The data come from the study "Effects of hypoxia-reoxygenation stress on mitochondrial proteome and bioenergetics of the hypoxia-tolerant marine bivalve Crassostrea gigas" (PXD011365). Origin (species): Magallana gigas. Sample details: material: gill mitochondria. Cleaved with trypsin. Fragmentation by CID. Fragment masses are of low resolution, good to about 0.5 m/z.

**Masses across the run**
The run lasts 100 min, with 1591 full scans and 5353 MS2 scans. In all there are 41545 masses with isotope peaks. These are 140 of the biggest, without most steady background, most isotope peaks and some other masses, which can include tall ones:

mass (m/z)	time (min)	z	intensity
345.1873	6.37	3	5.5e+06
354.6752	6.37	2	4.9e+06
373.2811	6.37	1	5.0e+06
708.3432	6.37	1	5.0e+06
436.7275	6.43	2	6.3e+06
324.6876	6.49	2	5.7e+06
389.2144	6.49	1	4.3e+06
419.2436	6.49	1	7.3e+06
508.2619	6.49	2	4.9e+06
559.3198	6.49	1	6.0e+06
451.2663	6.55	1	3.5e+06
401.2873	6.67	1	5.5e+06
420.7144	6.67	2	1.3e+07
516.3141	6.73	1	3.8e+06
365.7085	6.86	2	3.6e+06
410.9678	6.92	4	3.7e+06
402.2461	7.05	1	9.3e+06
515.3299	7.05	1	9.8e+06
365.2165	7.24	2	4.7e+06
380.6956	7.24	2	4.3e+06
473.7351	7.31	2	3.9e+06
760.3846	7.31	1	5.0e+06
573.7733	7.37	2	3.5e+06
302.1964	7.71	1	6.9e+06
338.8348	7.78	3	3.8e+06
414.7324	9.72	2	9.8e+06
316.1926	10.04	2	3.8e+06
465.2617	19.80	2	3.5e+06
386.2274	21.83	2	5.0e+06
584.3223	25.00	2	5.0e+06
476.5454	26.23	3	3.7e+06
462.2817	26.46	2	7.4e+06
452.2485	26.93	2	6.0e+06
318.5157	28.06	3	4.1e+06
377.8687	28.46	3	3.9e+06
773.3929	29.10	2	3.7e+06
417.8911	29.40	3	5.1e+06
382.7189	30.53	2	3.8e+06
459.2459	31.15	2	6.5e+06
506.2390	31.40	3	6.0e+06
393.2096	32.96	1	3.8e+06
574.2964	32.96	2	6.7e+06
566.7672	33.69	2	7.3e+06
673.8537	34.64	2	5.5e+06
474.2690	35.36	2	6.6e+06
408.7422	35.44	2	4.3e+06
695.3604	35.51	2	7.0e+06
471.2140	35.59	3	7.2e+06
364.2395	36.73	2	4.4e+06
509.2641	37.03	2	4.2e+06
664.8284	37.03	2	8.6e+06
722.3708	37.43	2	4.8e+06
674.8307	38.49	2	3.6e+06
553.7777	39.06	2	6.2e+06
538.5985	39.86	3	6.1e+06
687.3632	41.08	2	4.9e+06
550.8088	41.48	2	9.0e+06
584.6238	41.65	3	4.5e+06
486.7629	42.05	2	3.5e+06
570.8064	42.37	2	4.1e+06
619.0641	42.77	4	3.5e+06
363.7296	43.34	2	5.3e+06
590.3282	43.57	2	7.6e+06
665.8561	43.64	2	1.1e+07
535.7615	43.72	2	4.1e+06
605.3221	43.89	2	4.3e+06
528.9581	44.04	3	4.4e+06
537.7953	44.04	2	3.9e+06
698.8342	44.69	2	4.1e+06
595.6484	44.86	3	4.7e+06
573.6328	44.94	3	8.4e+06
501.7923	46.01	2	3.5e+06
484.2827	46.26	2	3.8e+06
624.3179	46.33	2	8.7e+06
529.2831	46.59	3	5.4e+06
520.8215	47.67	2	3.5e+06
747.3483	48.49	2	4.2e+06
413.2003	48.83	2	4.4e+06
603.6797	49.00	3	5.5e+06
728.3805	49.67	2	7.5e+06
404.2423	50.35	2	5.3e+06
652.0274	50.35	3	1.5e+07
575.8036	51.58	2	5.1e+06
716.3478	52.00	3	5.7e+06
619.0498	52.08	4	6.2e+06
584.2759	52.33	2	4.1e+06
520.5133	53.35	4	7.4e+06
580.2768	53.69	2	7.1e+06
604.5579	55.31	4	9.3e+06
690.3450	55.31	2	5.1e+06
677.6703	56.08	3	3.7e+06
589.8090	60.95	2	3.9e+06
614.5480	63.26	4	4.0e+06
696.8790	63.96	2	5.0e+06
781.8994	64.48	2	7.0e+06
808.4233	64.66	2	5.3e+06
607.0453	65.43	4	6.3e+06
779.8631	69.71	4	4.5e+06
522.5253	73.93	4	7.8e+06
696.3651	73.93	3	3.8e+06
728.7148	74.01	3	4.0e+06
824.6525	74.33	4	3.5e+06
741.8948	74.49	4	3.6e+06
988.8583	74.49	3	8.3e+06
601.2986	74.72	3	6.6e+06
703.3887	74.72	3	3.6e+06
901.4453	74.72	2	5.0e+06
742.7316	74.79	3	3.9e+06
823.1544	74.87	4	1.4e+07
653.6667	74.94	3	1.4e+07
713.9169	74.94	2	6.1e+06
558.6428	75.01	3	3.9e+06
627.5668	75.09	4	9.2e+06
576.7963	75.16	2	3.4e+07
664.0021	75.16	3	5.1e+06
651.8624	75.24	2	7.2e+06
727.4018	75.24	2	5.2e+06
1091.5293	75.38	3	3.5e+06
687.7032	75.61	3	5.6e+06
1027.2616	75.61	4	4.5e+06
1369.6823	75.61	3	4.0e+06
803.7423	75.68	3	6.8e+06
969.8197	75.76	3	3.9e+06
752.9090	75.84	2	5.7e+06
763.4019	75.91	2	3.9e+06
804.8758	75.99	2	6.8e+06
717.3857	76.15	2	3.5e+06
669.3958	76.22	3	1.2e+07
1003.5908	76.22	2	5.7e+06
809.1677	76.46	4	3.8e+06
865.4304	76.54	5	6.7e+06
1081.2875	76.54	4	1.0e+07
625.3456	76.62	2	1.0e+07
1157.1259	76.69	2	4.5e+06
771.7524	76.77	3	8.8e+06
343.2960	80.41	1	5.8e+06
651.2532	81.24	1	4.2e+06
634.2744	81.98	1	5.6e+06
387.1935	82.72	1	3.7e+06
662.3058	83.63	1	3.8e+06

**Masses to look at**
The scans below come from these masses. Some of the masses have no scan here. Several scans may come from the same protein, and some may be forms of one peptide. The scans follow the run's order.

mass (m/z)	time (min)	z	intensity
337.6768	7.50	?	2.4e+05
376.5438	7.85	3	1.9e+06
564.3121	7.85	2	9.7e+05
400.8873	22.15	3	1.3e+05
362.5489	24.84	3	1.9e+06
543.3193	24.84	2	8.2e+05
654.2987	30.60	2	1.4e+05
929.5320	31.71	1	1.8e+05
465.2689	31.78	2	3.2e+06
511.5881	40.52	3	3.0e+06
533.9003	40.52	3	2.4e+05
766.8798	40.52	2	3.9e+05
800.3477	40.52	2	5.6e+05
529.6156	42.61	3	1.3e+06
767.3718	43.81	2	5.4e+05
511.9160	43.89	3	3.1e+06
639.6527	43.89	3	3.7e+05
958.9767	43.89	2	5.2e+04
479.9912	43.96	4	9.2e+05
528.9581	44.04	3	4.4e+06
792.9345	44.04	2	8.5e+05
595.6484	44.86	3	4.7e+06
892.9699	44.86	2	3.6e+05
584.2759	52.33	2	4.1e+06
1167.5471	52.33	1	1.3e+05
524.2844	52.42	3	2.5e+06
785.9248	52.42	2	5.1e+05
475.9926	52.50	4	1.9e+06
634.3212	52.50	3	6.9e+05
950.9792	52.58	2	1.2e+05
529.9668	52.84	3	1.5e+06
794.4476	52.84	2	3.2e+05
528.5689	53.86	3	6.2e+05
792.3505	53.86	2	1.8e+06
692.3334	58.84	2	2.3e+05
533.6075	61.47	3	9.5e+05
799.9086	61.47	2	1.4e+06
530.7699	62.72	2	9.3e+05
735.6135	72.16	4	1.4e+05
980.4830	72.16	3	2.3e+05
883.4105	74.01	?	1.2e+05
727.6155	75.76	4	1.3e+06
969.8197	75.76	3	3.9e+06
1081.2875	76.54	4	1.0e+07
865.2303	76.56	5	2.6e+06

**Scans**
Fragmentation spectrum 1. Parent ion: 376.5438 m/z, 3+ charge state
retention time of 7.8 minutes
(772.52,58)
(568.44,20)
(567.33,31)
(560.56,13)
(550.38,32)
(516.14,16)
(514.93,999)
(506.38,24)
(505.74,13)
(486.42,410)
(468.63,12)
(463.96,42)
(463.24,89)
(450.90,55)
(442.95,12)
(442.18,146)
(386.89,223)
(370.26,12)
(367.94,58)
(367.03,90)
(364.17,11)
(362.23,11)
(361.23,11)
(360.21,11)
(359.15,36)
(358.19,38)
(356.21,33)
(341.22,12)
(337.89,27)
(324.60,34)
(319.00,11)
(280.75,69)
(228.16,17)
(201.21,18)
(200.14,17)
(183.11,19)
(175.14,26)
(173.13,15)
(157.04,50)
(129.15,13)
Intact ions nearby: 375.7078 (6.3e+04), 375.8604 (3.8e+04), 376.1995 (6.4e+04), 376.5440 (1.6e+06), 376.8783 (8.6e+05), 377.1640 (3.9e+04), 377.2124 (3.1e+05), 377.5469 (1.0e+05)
Annotation: 175.14 is y1; 280.75 is y5++; 772.52 is y7; 386.89 is y7++; 450.90 is y8++; 486.42 is y9++; 324.60 is y9+++; 514.93 is y10++; 356.21 is b4; 550.38 is b6-H2O; 442.18 is y8-NH3++ or y8-H2O++
Top hit: VGAQPDASKVR, confident
From: Filamin-B (A0A8W8IRX2, Magallana gigas)

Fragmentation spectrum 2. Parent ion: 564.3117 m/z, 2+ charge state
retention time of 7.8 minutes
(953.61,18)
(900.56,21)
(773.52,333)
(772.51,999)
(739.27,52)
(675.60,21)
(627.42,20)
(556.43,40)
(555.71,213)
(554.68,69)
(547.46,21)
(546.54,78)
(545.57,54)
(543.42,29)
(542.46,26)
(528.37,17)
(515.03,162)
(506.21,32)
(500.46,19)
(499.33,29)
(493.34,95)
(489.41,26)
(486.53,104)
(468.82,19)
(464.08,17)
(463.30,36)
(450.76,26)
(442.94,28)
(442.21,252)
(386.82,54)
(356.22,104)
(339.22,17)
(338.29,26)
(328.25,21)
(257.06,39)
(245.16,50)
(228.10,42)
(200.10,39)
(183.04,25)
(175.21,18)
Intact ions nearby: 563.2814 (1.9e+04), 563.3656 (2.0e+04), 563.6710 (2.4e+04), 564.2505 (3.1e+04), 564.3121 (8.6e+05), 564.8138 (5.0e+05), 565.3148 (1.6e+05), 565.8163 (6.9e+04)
Same neutral mass as scan 1, at another charge and at about the same time. The peaks in common include scan 1's b4, y1, y7, y7++, y8++, y9++ and y10++.
Annotation: 175.21 is y1; 489.41 is y4; 675.60 is y6; 772.51 is y7; 386.82 is y7++; 900.56 is y8; 450.76 is y8++; 486.53 is y9++; 515.03 is y10++; 228.10 is b3; 356.22 is b4; 257.06 is y2-NH3; 542.46 is y5-H2O; 543.42 is y5-NH3; 200.10 is a3; 328.25 is a4; 442.21 is y8-H2O++ or y8-NH3++; 773.52 is y7 isotope
Top hit: VGAQPDASKVR, confident
From: Filamin-B (A0A8W8IRX2, Magallana gigas)

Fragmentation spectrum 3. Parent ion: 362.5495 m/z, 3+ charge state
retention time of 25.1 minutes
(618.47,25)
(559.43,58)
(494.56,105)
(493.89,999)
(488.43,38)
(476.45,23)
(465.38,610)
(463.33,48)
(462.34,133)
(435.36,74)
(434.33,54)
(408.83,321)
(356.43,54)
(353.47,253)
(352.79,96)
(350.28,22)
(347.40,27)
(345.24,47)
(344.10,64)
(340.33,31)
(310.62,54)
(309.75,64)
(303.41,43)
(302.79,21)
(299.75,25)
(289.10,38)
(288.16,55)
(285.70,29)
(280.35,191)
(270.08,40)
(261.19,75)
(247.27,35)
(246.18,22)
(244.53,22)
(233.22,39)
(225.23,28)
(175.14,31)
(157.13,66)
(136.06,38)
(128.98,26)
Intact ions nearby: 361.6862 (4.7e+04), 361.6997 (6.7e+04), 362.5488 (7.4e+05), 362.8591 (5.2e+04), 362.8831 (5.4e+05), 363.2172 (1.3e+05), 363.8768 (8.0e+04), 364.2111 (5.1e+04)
Annotation: 175.14 is y1; 618.47 is y5; 309.75 is y5++; 408.83 is y7++; 465.38 is y8++; 493.89 is y9++; 270.08 is b3
Top hit: VGLVVGEEKR, confident
From: Filamin-B (A0A8W8IRX2, Magallana gigas)

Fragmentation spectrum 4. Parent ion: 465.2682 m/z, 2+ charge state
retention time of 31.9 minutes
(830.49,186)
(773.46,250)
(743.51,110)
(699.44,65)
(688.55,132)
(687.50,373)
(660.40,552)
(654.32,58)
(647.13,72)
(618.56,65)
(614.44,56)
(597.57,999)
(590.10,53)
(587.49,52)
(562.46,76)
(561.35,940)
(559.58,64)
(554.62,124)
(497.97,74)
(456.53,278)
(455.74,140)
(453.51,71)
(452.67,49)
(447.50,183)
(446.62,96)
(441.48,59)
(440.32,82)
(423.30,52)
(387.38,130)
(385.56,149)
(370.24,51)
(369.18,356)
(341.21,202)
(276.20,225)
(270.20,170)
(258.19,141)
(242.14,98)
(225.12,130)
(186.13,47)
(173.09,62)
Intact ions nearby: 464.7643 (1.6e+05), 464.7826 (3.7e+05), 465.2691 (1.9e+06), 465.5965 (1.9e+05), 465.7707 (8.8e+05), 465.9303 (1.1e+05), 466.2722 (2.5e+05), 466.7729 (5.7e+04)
Annotation: 276.20 is y2; 561.35 is y5; 660.40 is y6; 773.46 is y7; 387.38 is y7++; 830.49 is y8; 270.20 is b3; 369.18 is b4; 654.32 is b7; 258.19 is y2-H2O; 242.14 is a3; 440.32 is a5; 456.53 is prec-H2O++; 370.24 is b4 isotope; 562.46 is y5 isotope
Top hit: VGLVVGEEK, confident
From: Filamin-B (A0A8W8IRX2, Magallana gigas)

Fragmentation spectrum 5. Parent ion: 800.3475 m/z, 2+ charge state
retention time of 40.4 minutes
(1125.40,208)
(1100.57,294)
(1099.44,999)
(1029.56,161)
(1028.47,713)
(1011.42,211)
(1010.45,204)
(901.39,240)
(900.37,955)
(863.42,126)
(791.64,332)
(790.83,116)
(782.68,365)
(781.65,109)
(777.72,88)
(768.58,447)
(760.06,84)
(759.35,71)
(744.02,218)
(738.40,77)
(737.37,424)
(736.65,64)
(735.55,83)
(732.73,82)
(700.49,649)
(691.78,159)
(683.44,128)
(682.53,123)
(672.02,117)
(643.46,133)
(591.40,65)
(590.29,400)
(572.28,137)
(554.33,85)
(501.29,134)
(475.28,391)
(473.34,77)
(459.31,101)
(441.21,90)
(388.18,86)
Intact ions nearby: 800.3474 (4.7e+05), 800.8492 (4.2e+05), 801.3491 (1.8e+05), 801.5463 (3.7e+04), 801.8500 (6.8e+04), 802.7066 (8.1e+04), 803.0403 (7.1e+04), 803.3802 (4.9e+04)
Annotation: 475.28 is y4; 590.29 is y5; 737.37 is y6; 900.37 is y7; 1028.47 is y8; 1099.44 is y9; 643.46 is y10++; 672.02 is y11++; 744.02 is y13++; 501.29 is b5; 572.28 is b6; 863.42 is b8; 1010.45 is b9; 1125.40 is b10; 1011.42 is y8-NH3; 554.33 is b6-H2O; 683.44 is b7-NH3; 473.34 is a5; 700.49 is y12++ or b7; 791.64 is prec-H2O++; 591.40 is y5 isotope; 738.40 is y6 isotope; 901.39 is y7 isotope; 1029.56 is y8 isotope; 1100.57 is y9 isotope
Top hit: ISGGWAQYM[Oxidation]DGNER, confident
From: Filamin-B (A0A8W8IRX2, Magallana gigas)

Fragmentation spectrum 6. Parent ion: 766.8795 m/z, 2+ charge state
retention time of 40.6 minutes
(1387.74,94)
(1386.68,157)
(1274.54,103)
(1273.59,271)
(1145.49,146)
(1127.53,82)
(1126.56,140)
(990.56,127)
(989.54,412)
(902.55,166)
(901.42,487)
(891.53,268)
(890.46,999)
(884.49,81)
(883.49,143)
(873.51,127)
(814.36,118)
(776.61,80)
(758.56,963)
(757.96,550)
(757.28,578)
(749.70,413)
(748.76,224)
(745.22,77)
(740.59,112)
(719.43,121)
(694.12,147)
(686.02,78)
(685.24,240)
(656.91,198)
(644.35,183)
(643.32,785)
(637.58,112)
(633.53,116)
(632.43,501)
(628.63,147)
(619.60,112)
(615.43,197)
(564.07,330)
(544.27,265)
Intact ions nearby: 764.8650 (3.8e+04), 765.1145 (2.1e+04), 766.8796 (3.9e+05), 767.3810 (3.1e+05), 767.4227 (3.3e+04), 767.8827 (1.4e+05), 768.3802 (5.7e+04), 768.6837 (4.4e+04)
Annotation: 632.43 is y5; 719.43 is y6; 776.61 is y7; 890.46 is y8; 989.54 is y9; 1126.56 is y10; 564.07 is y10++; 656.91 is y12++; 544.27 is b5; 643.32 is b6; 757.28 is b7; 814.36 is b8; 901.42 is b9; 1145.49 is b11; 1273.59 is b12; 1386.68 is b13; 615.43 is y5-NH3; 873.51 is y8-NH3; 883.49 is b9-H2O; 757.96 is prec-H2O++; 633.53 is y5 isotope; 644.35 is b6 isotope; 884.49 is b9-H2O isotope; 891.53 is y8 isotope; 902.55 is b9 isotope; 990.56 is y9 isotope; 1274.54 is b12 isotope; 1387.74 is b13 isotope
Top hit: YGGEHVNGSPFQLK, confident
From: Filamin-B (A0A8W8IRX2, Magallana gigas)

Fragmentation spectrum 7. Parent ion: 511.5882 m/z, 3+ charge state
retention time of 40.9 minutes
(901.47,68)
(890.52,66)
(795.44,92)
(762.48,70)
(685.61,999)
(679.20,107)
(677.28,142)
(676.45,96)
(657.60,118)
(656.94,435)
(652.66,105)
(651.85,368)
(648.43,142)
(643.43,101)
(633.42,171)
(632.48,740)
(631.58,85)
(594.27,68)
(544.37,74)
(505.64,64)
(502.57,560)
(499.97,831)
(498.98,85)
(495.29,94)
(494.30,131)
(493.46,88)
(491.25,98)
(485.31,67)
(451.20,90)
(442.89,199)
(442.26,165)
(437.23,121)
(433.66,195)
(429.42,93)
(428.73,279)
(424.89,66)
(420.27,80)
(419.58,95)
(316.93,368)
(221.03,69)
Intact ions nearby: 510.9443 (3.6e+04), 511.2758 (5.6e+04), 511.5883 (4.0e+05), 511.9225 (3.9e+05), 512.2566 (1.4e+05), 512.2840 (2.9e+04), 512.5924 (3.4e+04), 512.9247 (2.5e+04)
Same neutral mass as scan 6, in a different charge state and at about the same time. Recurring here: that scan's b5, b6, b9, y5, y8 and y12++.
Annotation: 632.48 is y5; 316.93 is y5++; 890.52 is y8; 419.58 is y11+++; 656.94 is y12++; 685.61 is y13++; 221.03 is b2; 544.37 is b5; 643.43 is b6; 901.47 is b9; 451.20 is b9++; 499.97 is b10++; 676.45 is y13-H2O++; 442.26 is b9-H2O++; 505.64 is prec-H2O+++; 633.42 is y5 isotope
Top hit: YGGEHVNGSPFQLK, fairly confident
From: Filamin-B (A0A8W8IRX2, Magallana gigas)

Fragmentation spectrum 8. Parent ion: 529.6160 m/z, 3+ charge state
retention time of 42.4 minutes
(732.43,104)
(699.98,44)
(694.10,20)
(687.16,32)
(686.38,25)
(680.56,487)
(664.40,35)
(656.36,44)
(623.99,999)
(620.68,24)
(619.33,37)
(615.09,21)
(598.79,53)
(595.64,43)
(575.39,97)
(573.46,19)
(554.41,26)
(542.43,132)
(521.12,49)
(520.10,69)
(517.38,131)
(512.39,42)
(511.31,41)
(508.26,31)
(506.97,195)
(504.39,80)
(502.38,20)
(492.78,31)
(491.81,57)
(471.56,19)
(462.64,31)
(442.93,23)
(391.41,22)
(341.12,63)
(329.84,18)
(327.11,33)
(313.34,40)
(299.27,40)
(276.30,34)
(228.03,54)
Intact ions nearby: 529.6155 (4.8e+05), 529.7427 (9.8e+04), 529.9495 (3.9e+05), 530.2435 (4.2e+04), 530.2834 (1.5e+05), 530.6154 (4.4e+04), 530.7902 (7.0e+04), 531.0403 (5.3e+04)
Annotation: 276.30 is y2; 504.39 is y4; 575.39 is y5; 517.38 is y9++; 623.99 is y11++; 680.56 is y12++; 554.41 is b6; 506.97 is b10++; 542.43 is b11++
Top hit: GGILGRPM[Oxidation]DVAIDTR, confident
From: Filamin-B (A0A8W8IRX2, Magallana gigas)

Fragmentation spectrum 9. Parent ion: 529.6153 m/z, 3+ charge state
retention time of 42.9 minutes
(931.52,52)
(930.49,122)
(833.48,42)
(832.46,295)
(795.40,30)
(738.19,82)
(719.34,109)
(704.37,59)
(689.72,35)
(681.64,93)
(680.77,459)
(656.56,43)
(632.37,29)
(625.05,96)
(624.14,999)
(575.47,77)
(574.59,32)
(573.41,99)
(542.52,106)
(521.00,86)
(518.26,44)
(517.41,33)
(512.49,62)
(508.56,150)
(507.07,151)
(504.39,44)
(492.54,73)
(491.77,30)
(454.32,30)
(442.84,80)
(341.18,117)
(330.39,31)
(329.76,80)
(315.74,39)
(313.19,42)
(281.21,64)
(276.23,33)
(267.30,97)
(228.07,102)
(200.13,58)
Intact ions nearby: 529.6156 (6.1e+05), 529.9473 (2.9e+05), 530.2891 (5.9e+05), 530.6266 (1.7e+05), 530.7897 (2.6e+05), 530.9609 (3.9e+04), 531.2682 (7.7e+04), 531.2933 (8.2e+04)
Same precursor as scan 8. Recurring here: scan 8's b10++, b11++, y2, y4, y5, y9++, y11++ and y12++.
Annotation: 276.23 is y2; 504.39 is y4; 575.47 is y5; 517.41 is y9++; 624.14 is y11++; 680.77 is y12++; 491.77 is y13+++; 228.07 is b3; 341.18 is b4; 507.07 is b10++; 542.52 is b11++; 200.13 is a3; 313.19 is a4; 508.56 is y9-H2O++ or y9-NH3++
Top hit: GGILGRPM[Oxidation]DVAIDTR, fairly confident
From: Filamin-B (A0A8W8IRX2, Magallana gigas)

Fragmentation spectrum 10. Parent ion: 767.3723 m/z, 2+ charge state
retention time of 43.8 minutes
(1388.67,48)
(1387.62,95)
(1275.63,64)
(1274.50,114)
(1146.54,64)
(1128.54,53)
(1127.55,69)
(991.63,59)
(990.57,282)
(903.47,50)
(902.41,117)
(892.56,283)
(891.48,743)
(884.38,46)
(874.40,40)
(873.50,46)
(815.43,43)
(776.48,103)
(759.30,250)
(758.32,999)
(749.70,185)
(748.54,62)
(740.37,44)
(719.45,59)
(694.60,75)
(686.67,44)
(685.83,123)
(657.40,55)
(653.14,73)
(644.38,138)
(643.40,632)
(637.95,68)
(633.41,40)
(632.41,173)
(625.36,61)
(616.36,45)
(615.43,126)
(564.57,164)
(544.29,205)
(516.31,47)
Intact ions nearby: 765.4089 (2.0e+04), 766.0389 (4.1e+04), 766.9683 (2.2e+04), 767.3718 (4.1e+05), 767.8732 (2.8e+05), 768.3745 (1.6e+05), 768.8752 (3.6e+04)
Compared with scan 6, this peptide measures about 0.99 Da heavier. The peaks in common include that scan's b5, b6, y5, y6, y7 and y12++.
Annotation: 632.41 is y5; 719.45 is y6; 776.48 is y7; 891.48 is y8; 990.57 is y9; 1127.55 is y10; 564.57 is y10++; 657.40 is y12++; 685.83 is y13++; 544.29 is b5; 643.40 is b6; 815.43 is b8; 902.41 is b9; 1146.54 is b11; 1274.50 is b12; 1387.62 is b13; 615.43 is y5-NH3; 873.50 is y8-H2O; 625.36 is b6-H2O; 740.37 is b7-H2O; 884.38 is b9-H2O; 516.31 is a5; 616.36 is y5-NH3 isotope; 633.41 is y5 isotope; 644.38 is b6 isotope; 892.56 is y8 isotope; 903.47 is b9 isotope; 991.63 is y9 isotope; 1275.63 is b12 isotope; 1388.67 is b13 isotope
Top hit: YGGEHVN[Deamidated]GSPFQLK, confident
From: Filamin-B (A0A8W8IRX2, Magallana gigas)

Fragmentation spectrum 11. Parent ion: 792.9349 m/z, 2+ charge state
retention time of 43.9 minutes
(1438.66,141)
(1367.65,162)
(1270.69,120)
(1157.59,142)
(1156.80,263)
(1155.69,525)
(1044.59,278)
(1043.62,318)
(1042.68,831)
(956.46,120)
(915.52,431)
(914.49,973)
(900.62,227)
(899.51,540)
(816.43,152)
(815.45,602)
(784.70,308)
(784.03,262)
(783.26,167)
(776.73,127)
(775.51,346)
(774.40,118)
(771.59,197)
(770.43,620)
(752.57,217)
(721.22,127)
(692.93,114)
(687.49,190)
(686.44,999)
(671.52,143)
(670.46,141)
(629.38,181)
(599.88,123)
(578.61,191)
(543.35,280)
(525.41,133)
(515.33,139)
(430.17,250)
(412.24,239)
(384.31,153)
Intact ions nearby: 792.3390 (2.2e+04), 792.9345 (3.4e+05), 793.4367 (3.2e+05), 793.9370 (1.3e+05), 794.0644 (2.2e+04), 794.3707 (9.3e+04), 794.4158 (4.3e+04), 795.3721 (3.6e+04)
Annotation: 629.38 is y6; 686.44 is y7; 815.45 is y8; 914.49 is y9; 1042.68 is y10; 1155.69 is y11; 578.61 is y11++; 1270.69 is y12; 721.22 is y14++; 430.17 is b5; 543.35 is b6; 671.52 is b7; 770.43 is b8; 899.51 is b9; 956.46 is b10; 1367.65 is b14; 1438.66 is b15; 412.24 is b5-H2O; 525.41 is b6-H2O; 515.33 is a6 or y5-NH3; 784.03 is prec-H2O++; 687.49 is y7 isotope; 771.59 is b8 isotope; 816.43 is y8 isotope; 900.62 is b9 isotope; 915.52 is y9 isotope; 1043.62 is y10 isotope; 1156.80 is y11 isotope
Top hit: SGGLDIKVEGPNSIAK, confident
From: Filamin-B (A0A8W8IRX2, Magallana gigas)

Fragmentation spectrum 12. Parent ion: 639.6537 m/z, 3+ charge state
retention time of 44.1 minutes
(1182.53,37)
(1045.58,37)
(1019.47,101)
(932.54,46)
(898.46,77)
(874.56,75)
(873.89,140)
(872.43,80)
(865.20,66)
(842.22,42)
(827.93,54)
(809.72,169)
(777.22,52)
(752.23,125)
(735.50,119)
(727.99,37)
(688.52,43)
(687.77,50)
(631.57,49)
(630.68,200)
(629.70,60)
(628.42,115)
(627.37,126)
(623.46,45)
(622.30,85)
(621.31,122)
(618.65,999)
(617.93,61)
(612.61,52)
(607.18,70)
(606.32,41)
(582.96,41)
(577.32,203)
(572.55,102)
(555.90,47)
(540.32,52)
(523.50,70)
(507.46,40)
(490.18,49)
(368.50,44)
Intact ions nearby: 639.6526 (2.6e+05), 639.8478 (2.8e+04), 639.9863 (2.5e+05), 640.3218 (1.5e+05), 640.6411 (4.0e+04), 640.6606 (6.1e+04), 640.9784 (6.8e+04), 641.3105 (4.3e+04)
Annotation: 507.46 is y4; 735.50 is y6; 898.46 is y7; 1045.58 is y8; 523.50 is y8++; 572.55 is y9++; 687.77 is y11++; 752.23 is y12++; 809.72 is y13++; 873.89 is y14++; 872.43 is b8; 1019.47 is b9; 1182.53 is b10; 490.18 is y4-NH3; 577.32 is y14-H2O+++ or y14-NH3+++
Top hit: GLEDKETVFYVEM[Oxidation]GKR, confident
From: Filamin-B (A0A8W8IRX2, Magallana gigas)

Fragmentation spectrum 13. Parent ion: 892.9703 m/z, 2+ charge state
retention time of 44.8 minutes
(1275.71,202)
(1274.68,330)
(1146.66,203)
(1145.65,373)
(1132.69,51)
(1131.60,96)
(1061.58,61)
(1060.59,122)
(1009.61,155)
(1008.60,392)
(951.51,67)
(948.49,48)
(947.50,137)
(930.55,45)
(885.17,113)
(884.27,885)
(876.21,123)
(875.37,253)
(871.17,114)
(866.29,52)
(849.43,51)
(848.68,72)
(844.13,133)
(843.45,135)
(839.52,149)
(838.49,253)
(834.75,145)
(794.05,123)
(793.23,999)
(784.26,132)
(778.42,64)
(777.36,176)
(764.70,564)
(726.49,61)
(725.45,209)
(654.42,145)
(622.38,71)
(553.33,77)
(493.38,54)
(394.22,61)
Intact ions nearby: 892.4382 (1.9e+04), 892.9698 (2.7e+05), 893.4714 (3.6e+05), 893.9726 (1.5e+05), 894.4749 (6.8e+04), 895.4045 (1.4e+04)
Annotation: 553.33 is y4; 654.42 is y5; 725.45 is y6; 838.49 is y7; 951.51 is y8; 1008.60 is y9; 1145.65 is y10; 1274.68 is y11; 764.70 is y14++; 793.23 is y15++; 843.45 is y16++; 777.36 is b8; 947.50 is b10; 1060.59 is b11; 1131.60 is b12; 394.22 is b5-H2O; 493.38 is b6-H2O; 622.38 is b7-H2O; 930.55 is b10-NH3; 884.27 is prec-H2O++; 726.49 is y6 isotope; 778.42 is b8 isotope; 839.52 is y7 isotope; 948.49 is b10 isotope; 1009.61 is y9 isotope; 1061.58 is b11 isotope; 1132.69 is b12 isotope; 1146.66 is y10 isotope; 1275.71 is y11 isotope
Top hit: VTGPGVEHGILATYQSR, confident
From: Filamin-B (A0A8W8IRX2, Magallana gigas)

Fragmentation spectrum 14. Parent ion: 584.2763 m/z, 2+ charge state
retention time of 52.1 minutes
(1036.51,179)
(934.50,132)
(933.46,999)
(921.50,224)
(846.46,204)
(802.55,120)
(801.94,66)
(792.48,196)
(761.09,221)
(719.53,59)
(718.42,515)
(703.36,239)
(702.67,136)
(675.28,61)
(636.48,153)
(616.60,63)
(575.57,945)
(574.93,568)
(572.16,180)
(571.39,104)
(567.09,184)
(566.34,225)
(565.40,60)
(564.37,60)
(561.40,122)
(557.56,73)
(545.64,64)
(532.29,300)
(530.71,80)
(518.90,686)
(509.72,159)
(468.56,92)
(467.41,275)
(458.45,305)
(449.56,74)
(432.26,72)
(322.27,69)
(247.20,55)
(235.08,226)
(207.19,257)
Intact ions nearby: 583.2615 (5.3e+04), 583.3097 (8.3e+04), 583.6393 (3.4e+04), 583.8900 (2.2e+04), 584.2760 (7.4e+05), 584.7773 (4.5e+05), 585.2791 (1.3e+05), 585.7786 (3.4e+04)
Annotation: 247.20 is y2; 532.29 is y4; 718.42 is y5; 846.46 is y6; 933.46 is y7; 467.41 is y7++; 235.08 is b2; 322.27 is b3; 792.48 is b6; 921.50 is b7; 1036.51 is b8; 518.90 is b8++; 458.45 is y7-H2O++; 432.26 is b4-H2O; 207.19 is a2; 575.57 is prec-H2O++; 719.53 is y5 isotope; 934.50 is y7 isotope
Top hit: SFSQWREDI, confident
From: Filamin-B (A0A8W8IRX2, Magallana gigas)

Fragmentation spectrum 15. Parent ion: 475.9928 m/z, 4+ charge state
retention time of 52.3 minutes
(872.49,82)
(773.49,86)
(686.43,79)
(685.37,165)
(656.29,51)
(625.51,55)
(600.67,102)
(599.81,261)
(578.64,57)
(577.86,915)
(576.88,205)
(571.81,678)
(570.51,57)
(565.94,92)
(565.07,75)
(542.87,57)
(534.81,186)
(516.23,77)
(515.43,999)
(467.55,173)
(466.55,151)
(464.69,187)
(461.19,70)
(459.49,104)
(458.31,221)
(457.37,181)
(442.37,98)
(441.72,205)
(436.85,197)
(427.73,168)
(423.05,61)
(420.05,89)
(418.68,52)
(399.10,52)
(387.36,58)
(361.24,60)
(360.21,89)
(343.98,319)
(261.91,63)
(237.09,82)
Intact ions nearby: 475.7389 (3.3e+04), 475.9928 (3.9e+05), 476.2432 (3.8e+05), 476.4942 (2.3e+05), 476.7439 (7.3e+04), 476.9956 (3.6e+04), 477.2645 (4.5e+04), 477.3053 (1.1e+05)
Annotation: 360.21 is y3; 441.72 is y7++; 515.43 is y8++; 343.98 is y8+++; 565.07 is y9++; 534.81 is y13+++; 577.86 is y14+++; 773.49 is b7; 872.49 is b8; 436.85 is b8++; 571.81 is y14-H2O+++; 427.73 is b8-H2O++
Top hit: GLEDKETVFYVEMGKR, fairly confident
From: Filamin-B (A0A8W8IRX2, Magallana gigas)

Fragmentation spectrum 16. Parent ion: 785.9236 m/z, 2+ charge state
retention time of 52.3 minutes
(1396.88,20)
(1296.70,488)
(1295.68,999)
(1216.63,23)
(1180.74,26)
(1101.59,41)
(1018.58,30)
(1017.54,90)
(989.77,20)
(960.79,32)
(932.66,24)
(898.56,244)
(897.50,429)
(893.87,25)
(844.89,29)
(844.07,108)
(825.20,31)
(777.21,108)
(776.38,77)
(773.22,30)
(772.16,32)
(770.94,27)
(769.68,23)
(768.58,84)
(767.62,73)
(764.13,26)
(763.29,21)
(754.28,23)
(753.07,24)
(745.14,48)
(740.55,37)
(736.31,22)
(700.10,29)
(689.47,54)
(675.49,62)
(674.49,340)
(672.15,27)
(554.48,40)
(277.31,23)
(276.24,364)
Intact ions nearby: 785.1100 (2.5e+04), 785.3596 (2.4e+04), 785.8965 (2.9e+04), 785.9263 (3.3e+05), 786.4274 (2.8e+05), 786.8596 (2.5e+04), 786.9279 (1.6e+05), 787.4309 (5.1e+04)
Annotation: 276.24 is y2; 674.49 is y6; 1017.54 is y9; 554.48 is b6; 897.50 is b9; 1180.74 is b12; 1295.68 is b13; 1396.88 is b14; 777.21 is prec-H2O++; 675.49 is y6 isotope; 898.56 is b9 isotope; 1018.58 is y9 isotope; 1296.70 is b13 isotope
Top hit: GGILGRPMDVAIDTR, fairly confident
From: Filamin-B (A0A8W8IRX2, Magallana gigas)

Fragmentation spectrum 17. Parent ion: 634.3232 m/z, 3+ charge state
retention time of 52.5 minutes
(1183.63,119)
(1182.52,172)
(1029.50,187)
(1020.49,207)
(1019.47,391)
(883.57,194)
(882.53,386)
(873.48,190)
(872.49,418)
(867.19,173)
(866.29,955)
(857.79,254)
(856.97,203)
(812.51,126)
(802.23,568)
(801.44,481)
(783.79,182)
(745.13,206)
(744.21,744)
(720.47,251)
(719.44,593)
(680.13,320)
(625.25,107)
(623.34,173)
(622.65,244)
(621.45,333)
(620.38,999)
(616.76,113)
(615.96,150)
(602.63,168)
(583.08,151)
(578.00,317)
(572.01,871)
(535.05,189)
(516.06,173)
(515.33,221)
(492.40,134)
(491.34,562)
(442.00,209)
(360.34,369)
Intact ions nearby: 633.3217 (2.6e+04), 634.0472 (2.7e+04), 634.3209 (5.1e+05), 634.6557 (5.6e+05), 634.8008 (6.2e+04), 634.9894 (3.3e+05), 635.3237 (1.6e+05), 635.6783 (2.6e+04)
The same neutral mass as scan 15, at another charge and at about the same time. Recurring here: scan 15's b8, y3, y7++, y13+++ and y14+++.
Annotation: 360.34 is y3; 491.34 is y4; 620.38 is y5; 719.44 is y6; 882.53 is y7; 442.00 is y7++; 1029.50 is y8; 680.13 is y11++; 744.21 is y12++; 801.44 is y13++; 535.05 is y13+++; 866.29 is y14++; 578.00 is y14+++; 872.49 is b8; 1019.47 is b9; 1182.52 is b10; 856.97 is y14-H2O++; 583.08 is b10-H2O++; 515.33 is y8++ or a5; 492.40 is y4 isotope; 621.45 is y5 isotope; 720.47 is y6 isotope; 873.48 is b8 isotope; 883.57 is y7 isotope; 1020.49 is b9 isotope; 1183.63 is b10 isotope
Top hit: GLEDKETVFYVEMGKR, confident
From: Filamin-B (A0A8W8IRX2, Magallana gigas)

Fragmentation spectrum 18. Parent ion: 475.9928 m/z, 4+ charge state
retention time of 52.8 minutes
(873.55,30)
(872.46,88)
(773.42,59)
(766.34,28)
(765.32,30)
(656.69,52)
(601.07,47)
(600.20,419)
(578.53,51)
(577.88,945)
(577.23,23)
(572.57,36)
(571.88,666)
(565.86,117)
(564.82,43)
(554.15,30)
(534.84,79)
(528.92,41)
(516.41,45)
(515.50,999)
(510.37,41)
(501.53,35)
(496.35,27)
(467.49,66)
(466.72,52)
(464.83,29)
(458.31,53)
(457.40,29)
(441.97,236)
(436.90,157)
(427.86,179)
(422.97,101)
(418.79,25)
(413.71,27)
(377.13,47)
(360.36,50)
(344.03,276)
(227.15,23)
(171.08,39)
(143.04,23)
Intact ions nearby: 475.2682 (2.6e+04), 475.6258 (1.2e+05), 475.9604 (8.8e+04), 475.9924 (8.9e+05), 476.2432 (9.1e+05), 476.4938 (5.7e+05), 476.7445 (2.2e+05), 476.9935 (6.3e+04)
Same precursor as scan 15 and at about the same time. Recurring here: that scan's b7, b8, b8++, y7++, y8++, y8+++, y9++ and y14+++.
Annotation: 441.97 is y7++; 515.50 is y8++; 344.03 is y8+++; 564.82 is y9++; 577.88 is y14+++; 171.08 is b2; 773.42 is b7; 872.46 is b8; 436.90 is b8++; 510.37 is b9++; 571.88 is y14-H2O+++; 427.86 is b8-H2O++; 873.55 is b8 isotope
Top hit: GLEDKETVFYVEMGKR, fairly confident
From: Filamin-B (A0A8W8IRX2, Magallana gigas)

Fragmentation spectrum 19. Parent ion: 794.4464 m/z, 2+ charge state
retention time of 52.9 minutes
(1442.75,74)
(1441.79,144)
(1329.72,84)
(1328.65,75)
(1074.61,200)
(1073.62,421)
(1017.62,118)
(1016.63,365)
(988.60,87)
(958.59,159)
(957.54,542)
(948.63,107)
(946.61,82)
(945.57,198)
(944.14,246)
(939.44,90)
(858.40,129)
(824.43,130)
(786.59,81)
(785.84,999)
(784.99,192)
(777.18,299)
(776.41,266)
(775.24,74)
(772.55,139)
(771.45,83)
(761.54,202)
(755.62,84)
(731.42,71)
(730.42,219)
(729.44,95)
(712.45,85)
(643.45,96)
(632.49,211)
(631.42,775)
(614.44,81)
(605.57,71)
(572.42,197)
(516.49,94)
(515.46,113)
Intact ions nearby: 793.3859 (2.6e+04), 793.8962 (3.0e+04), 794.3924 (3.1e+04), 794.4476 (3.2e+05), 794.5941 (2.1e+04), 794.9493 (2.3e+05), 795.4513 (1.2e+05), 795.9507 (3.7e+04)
Annotation: 515.46 is y5; 572.42 is y6; 643.45 is y7; 771.45 is y8; 858.40 is y9; 957.54 is y10; 631.42 is b5; 730.42 is b6; 945.57 is b8; 1016.63 is b9; 1073.62 is b10; 1328.65 is b13; 1441.79 is b14; 712.45 is b6-H2O; 605.57 is b12-H2O++; 988.60 is a9; 614.44 is b5-NH3 or b12++; 785.84 is prec-H2O++; 632.49 is b5 isotope; 731.42 is b6 isotope; 946.61 is b8 isotope; 958.59 is y10 isotope; 1017.62 is b9 isotope; 1074.61 is b10 isotope; 1442.75 is b14 isotope
Top hit: RLVFDVSQAGPGTLK, confident
From: Filamin-B (A0A8W8IRX2, Magallana gigas)

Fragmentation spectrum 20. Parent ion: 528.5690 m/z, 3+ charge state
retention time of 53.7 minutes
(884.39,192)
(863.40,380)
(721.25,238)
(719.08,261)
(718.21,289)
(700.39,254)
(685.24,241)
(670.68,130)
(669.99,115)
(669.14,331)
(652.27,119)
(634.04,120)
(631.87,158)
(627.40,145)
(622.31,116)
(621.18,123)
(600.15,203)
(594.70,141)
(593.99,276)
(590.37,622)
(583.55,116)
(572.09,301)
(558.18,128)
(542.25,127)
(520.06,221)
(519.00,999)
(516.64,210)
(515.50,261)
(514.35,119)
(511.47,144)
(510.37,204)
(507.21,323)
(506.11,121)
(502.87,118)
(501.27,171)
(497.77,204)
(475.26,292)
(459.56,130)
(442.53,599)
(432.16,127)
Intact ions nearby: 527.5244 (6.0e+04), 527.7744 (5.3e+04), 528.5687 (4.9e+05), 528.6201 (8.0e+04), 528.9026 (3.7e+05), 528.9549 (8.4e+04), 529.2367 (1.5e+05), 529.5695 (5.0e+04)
Against scan 5, this peptide measures about 16.00 Da lighter. Recurring here: that scan's b5, b8, y4 and y5. Shifted by that mass: scan 5's y6 to 721.25, y7 to 884.39.
Annotation: 475.26 is y4; 590.37 is y5; 721.25 is y6; 884.39 is y7; 442.53 is y7++; 542.25 is y9++; 501.27 is b5; 700.39 is b7; 863.40 is b8; 432.16 is b8++; 497.77 is b9++ or y8-H2O++
Top hit: ISGGWAQYMDGNER, fairly confident
From: Filamin-B (A0A8W8IRX2, Magallana gigas)

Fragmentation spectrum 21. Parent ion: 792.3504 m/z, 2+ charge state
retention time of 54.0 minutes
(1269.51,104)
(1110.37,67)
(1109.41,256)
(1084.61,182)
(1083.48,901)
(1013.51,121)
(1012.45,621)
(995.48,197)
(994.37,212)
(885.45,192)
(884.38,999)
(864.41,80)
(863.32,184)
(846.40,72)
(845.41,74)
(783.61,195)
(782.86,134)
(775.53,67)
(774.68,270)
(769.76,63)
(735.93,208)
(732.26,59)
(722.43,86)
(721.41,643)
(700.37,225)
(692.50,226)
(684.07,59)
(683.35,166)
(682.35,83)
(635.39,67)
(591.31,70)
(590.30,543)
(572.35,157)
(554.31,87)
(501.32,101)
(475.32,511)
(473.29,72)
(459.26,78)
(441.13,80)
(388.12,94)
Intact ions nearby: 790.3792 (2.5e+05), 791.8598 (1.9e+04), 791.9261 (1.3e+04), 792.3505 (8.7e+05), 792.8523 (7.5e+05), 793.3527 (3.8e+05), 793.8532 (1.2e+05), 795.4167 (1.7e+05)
Same neutral mass as scan 20, at another charge and at about the same time. The peaks in common include that scan's b5, b7, b8, y4, y5, y6 and y7.
Annotation: 475.32 is y4; 590.30 is y5; 721.41 is y6; 884.38 is y7; 1012.45 is y8; 1083.48 is y9; 1269.51 is y10; 635.39 is y10++; 692.50 is y12++; 735.93 is y13++; 501.32 is b5; 572.35 is b6; 700.37 is b7; 863.32 is b8; 1109.41 is b10; 554.31 is b6-H2O; 682.35 is b7-H2O; 683.35 is b7-NH3; 845.41 is b8-H2O; 473.29 is a5; 994.37 is b9 or y8-H2O; 783.61 is prec-H2O++; 591.31 is y5 isotope; 722.43 is y6 isotope; 864.41 is b8 isotope; 885.45 is y7 isotope; 1013.51 is y8 isotope; 1084.61 is y9 isotope; 1110.37 is b10 isotope
Top hit: ISGGWAQYMDGNER, confident
From: Filamin-B (A0A8W8IRX2, Magallana gigas)

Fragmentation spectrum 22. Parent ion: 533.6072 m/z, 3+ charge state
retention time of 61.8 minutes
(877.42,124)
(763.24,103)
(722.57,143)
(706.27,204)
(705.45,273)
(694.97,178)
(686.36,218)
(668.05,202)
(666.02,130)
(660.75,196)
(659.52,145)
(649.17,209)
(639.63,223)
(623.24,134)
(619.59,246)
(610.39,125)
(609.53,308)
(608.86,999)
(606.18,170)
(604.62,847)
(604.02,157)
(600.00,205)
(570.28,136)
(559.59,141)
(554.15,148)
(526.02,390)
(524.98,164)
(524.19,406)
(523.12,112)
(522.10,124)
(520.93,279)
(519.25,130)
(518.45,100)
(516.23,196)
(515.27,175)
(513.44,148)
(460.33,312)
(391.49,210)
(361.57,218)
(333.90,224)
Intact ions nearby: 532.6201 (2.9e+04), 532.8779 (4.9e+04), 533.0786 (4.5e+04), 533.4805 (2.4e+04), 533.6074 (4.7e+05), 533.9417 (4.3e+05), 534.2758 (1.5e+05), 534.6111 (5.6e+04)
Annotation: 460.33 is y4; 559.59 is y5; 722.57 is y6; 660.75 is y12++; 606.18 is b5; 877.42 is b8; 520.93 is b9++; 570.28 is b10++; 705.45 is y6-NH3
Top hit: YDPTETGLYVVSVR, fairly confident
From: Filamin-B (A0A8W8IRX2, Magallana gigas)

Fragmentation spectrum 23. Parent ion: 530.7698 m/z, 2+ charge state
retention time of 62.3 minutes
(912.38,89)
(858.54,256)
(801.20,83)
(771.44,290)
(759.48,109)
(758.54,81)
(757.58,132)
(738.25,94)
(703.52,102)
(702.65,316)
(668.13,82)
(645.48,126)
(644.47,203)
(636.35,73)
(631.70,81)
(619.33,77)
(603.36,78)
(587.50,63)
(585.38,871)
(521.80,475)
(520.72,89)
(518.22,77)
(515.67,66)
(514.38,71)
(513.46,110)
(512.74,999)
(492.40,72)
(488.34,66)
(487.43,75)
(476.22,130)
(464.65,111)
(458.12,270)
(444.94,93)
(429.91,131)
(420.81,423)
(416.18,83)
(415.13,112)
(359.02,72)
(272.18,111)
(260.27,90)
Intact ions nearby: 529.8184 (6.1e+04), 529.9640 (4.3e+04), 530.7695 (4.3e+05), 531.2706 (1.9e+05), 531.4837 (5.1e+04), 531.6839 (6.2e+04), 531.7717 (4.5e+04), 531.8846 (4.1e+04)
Annotation: none
Top hit: none found

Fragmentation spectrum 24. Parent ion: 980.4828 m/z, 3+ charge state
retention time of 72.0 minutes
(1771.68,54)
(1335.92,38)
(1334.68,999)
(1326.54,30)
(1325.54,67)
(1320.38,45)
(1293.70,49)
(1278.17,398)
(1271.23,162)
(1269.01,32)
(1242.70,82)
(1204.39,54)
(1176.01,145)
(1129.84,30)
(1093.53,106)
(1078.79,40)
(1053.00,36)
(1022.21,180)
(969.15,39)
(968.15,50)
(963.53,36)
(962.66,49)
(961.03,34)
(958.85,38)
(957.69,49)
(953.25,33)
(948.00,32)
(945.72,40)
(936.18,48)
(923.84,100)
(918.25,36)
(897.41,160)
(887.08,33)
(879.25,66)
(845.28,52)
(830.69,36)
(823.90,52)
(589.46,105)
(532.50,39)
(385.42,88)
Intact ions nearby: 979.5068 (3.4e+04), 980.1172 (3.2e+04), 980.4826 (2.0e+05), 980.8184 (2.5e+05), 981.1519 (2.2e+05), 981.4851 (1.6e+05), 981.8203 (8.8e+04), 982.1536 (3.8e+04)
Annotation: 385.42 is y3; 532.50 is y4; 589.46 is y5; 823.90 is y14++; 923.84 is y16++; 1022.21 is y18++; 1078.79 is y19++; 1242.70 is y23++; 1271.23 is y24++; 897.41 is b10; 1293.70 is b14; 887.08 is b18++; 1053.00 is b21++; 1176.01 is b23++; 1278.17 is b25++; 1334.68 is b26++; 1269.01 is b25-H2O++; 1325.54 is b26-H2O++; 1093.53 is b12 or y9-NH3
Top hit: AEVVGPGSSLPVSLSDNYGQM[Oxidation]M[Oxidation]VGFIPR, fairly confident
From: a variant or close relative of Filamin-B (A0A8W8IRX2, Magallana gigas)

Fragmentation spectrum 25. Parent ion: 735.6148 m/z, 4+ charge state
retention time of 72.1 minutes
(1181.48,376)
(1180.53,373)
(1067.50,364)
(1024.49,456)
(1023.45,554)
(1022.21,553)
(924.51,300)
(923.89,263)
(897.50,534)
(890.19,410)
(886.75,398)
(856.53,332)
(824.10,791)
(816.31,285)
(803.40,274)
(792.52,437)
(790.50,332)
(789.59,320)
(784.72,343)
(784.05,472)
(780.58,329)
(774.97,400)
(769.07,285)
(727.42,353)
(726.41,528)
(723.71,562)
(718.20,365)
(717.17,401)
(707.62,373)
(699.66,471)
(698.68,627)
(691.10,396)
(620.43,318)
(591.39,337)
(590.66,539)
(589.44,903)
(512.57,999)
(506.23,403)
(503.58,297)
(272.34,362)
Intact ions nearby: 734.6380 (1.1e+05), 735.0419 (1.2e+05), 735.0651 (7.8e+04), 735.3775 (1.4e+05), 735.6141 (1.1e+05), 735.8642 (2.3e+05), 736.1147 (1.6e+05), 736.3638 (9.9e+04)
Same neutral mass as scan 24, in a different charge state and at about the same time. Recurring here: scan 24's b10, b18++, y5, y14++, y16++ and y18++.
Annotation: 272.34 is y2; 589.44 is y5; 780.58 is y13++; 824.10 is y14++; 923.89 is y16++; 1022.21 is y18++; 897.50 is b10; 1180.53 is b13; 691.10 is b15++; 886.75 is b18++
Top hit: AEVVGPGSSLPVSLSDNYGQM[Oxidation]M[Oxidation]VGFIPR, fairly confident
From: a variant or close relative of Filamin-B (A0A8W8IRX2, Magallana gigas)

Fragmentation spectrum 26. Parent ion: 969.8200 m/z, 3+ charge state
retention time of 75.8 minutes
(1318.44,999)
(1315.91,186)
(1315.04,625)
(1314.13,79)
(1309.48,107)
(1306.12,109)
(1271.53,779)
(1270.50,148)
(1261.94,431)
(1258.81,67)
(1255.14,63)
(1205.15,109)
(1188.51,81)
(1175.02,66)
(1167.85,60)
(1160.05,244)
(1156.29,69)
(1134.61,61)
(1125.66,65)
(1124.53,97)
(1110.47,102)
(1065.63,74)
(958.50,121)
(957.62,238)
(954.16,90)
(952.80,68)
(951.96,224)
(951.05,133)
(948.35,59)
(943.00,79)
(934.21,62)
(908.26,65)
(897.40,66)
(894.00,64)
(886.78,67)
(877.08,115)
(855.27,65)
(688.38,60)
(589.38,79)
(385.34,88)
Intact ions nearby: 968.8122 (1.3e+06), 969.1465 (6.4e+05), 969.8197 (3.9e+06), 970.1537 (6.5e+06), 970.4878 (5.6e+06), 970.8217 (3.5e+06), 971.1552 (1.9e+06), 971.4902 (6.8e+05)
Relative to scan 24, this peptide measures about 31.99 Da lighter. Recurring here: scan 24's b10, y3 and y5. Shifted by that mass, divided by the ion's charge: scan 24's b23++ to 1160.05, b25++ to 1261.94, b26++ to 1318.44, y16++ to 908.26, y24++ to 1255.14.
Annotation: 385.34 is y3; 589.38 is y5; 688.38 is y6; 908.26 is y16++; 957.62 is y17++; 1255.14 is y24++; 897.40 is b10; 1110.47 is b22++; 1160.05 is b23++; 1188.51 is b24++; 1261.94 is b25++; 1318.44 is b26++; 1065.63 is a12
Top hit: AEVVGPGSSLPVSLSDNYGQMMVGFIPR, fairly confident
From: a variant or close relative of Filamin-B (A0A8W8IRX2, Magallana gigas)

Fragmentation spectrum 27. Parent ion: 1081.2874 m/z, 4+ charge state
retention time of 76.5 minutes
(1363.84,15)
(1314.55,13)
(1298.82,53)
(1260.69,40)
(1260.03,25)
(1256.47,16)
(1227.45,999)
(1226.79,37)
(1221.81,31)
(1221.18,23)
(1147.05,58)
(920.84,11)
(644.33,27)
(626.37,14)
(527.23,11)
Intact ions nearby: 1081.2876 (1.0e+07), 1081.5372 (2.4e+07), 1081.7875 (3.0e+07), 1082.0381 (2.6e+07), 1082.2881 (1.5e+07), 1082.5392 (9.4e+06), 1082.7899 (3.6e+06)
Annotation: 1260.03 is y34+++; 644.33 is b6
Top hit: WSGVDVPGSPFQINIVDTQQELEQVLHDASFAQSSVTHR, tentative
From: Filamin-B (A0A8W8IRX2, Magallana gigas), if the peptide is right

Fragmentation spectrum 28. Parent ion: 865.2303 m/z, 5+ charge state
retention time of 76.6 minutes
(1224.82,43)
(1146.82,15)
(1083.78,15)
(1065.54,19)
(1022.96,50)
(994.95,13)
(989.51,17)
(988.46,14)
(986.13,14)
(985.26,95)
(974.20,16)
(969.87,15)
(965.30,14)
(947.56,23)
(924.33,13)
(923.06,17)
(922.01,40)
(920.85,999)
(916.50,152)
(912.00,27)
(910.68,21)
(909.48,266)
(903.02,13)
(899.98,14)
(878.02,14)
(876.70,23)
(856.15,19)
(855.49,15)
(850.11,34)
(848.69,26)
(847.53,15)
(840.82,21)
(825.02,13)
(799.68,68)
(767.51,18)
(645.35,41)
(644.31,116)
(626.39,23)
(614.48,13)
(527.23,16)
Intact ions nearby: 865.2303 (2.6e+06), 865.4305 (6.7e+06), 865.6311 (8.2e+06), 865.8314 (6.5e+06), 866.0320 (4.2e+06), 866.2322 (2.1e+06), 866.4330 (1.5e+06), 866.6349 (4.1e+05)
Annotation: 909.48 is y24+++; 985.26 is y26+++; 644.31 is b6; 626.39 is b6-H2O; 645.35 is b6 isotope
Top hit: WSGVDVPGSPFQINIVDTQQELEQVLHDASFAQSSVTHR, tentative
From: Filamin-B (A0A8W8IRX2, Magallana gigas), if the peptide is right

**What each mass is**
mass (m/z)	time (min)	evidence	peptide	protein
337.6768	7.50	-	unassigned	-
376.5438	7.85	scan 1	VGAQPDASKVR	Filamin-B (A0A8W8IRX2)
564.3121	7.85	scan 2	VGAQPDASKVR	Filamin-B (A0A8W8IRX2)
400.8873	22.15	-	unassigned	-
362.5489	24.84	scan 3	VGLVVGEEKR	Filamin-B (A0A8W8IRX2)
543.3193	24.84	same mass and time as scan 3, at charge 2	VGLVVGEEKR	Filamin-B (A0A8W8IRX2)
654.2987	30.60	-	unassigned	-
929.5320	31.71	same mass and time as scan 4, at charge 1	VGLVVGEEK	Filamin-B (A0A8W8IRX2)
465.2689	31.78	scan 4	VGLVVGEEK	Filamin-B (A0A8W8IRX2)
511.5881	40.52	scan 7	YGGEHVNGSPFQLK	Filamin-B (A0A8W8IRX2)
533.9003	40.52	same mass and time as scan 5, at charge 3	ISGGWAQYM[Oxidation]DGNER	Filamin-B (A0A8W8IRX2)
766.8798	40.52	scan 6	YGGEHVNGSPFQLK	Filamin-B (A0A8W8IRX2)
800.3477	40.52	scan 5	ISGGWAQYM[Oxidation]DGNER	Filamin-B (A0A8W8IRX2)
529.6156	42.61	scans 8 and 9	GGILGRPM[Oxidation]DVAIDTR	Filamin-B (A0A8W8IRX2)
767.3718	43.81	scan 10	YGGEHVN[Deamidated]GSPFQLK	Filamin-B (A0A8W8IRX2)
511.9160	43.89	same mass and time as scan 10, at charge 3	YGGEHVN[Deamidated]GSPFQLK	Filamin-B (A0A8W8IRX2)
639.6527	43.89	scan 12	GLEDKETVFYVEM[Oxidation]GKR	Filamin-B (A0A8W8IRX2)
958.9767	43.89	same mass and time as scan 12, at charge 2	GLEDKETVFYVEM[Oxidation]GKR	Filamin-B (A0A8W8IRX2)
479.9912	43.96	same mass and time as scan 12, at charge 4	GLEDKETVFYVEM[Oxidation]GKR	Filamin-B (A0A8W8IRX2)
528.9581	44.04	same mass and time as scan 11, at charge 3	SGGLDIKVEGPNSIAK	Filamin-B (A0A8W8IRX2)
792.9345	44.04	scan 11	SGGLDIKVEGPNSIAK	Filamin-B (A0A8W8IRX2)
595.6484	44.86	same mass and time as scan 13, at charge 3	VTGPGVEHGILATYQSR	Filamin-B (A0A8W8IRX2)
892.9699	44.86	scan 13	VTGPGVEHGILATYQSR	Filamin-B (A0A8W8IRX2)
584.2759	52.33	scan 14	SFSQWREDI	Filamin-B (A0A8W8IRX2)
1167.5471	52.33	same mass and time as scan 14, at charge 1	SFSQWREDI	Filamin-B (A0A8W8IRX2)
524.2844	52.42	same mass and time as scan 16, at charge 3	GGILGRPMDVAIDTR	Filamin-B (A0A8W8IRX2)
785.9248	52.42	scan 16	GGILGRPMDVAIDTR	Filamin-B (A0A8W8IRX2)
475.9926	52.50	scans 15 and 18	GLEDKETVFYVEMGKR	Filamin-B (A0A8W8IRX2)
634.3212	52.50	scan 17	GLEDKETVFYVEMGKR	Filamin-B (A0A8W8IRX2)
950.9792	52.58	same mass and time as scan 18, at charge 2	GLEDKETVFYVEMGKR	Filamin-B (A0A8W8IRX2)
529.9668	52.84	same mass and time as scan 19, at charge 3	RLVFDVSQAGPGTLK	Filamin-B (A0A8W8IRX2)
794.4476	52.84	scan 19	RLVFDVSQAGPGTLK	Filamin-B (A0A8W8IRX2)
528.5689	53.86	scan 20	ISGGWAQYMDGNER	Filamin-B (A0A8W8IRX2)
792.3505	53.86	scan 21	ISGGWAQYMDGNER	Filamin-B (A0A8W8IRX2)
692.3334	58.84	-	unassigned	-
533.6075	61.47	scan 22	YDPTETGLYVVSVR	Filamin-B (A0A8W8IRX2)
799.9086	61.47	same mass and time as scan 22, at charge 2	YDPTETGLYVVSVR	Filamin-B (A0A8W8IRX2)
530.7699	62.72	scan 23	unassigned	-
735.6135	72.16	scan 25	AEVVGPGSSLPVSLSDNYGQM[Oxidation]M[Oxidation]VGFIPR	a variant or close relative of Filamin-B (A0A8W8IRX2)
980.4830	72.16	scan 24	AEVVGPGSSLPVSLSDNYGQM[Oxidation]M[Oxidation]VGFIPR	a variant or close relative of Filamin-B (A0A8W8IRX2)
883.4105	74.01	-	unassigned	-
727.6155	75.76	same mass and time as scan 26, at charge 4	AEVVGPGSSLPVSLSDNYGQMMVGFIPR	a variant or close relative of Filamin-B (A0A8W8IRX2)
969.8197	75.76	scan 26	AEVVGPGSSLPVSLSDNYGQMMVGFIPR	a variant or close relative of Filamin-B (A0A8W8IRX2)
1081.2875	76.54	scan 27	WSGVDVPGSPFQINIVDTQQELEQVLHDASFAQSSVTHR (uncertain)	Filamin-B (A0A8W8IRX2), if the peptide is right
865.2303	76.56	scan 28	WSGVDVPGSPFQINIVDTQQELEQVLHDASFAQSSVTHR (uncertain)	Filamin-B (A0A8W8IRX2), if the peptide is right

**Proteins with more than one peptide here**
- Scans 1, 2, 3, 4, 5, 6, 7, 8, 9, 10, 11, 12, 13, 14, 15, 16, 17, 18, 19, 20, 21, 22, 24, 25 and 26: 13 peptides of Filamin-B (A0A8W8IRX2, Magallana gigas) or of its close relatives. Scans 27 and 28 may belong here too.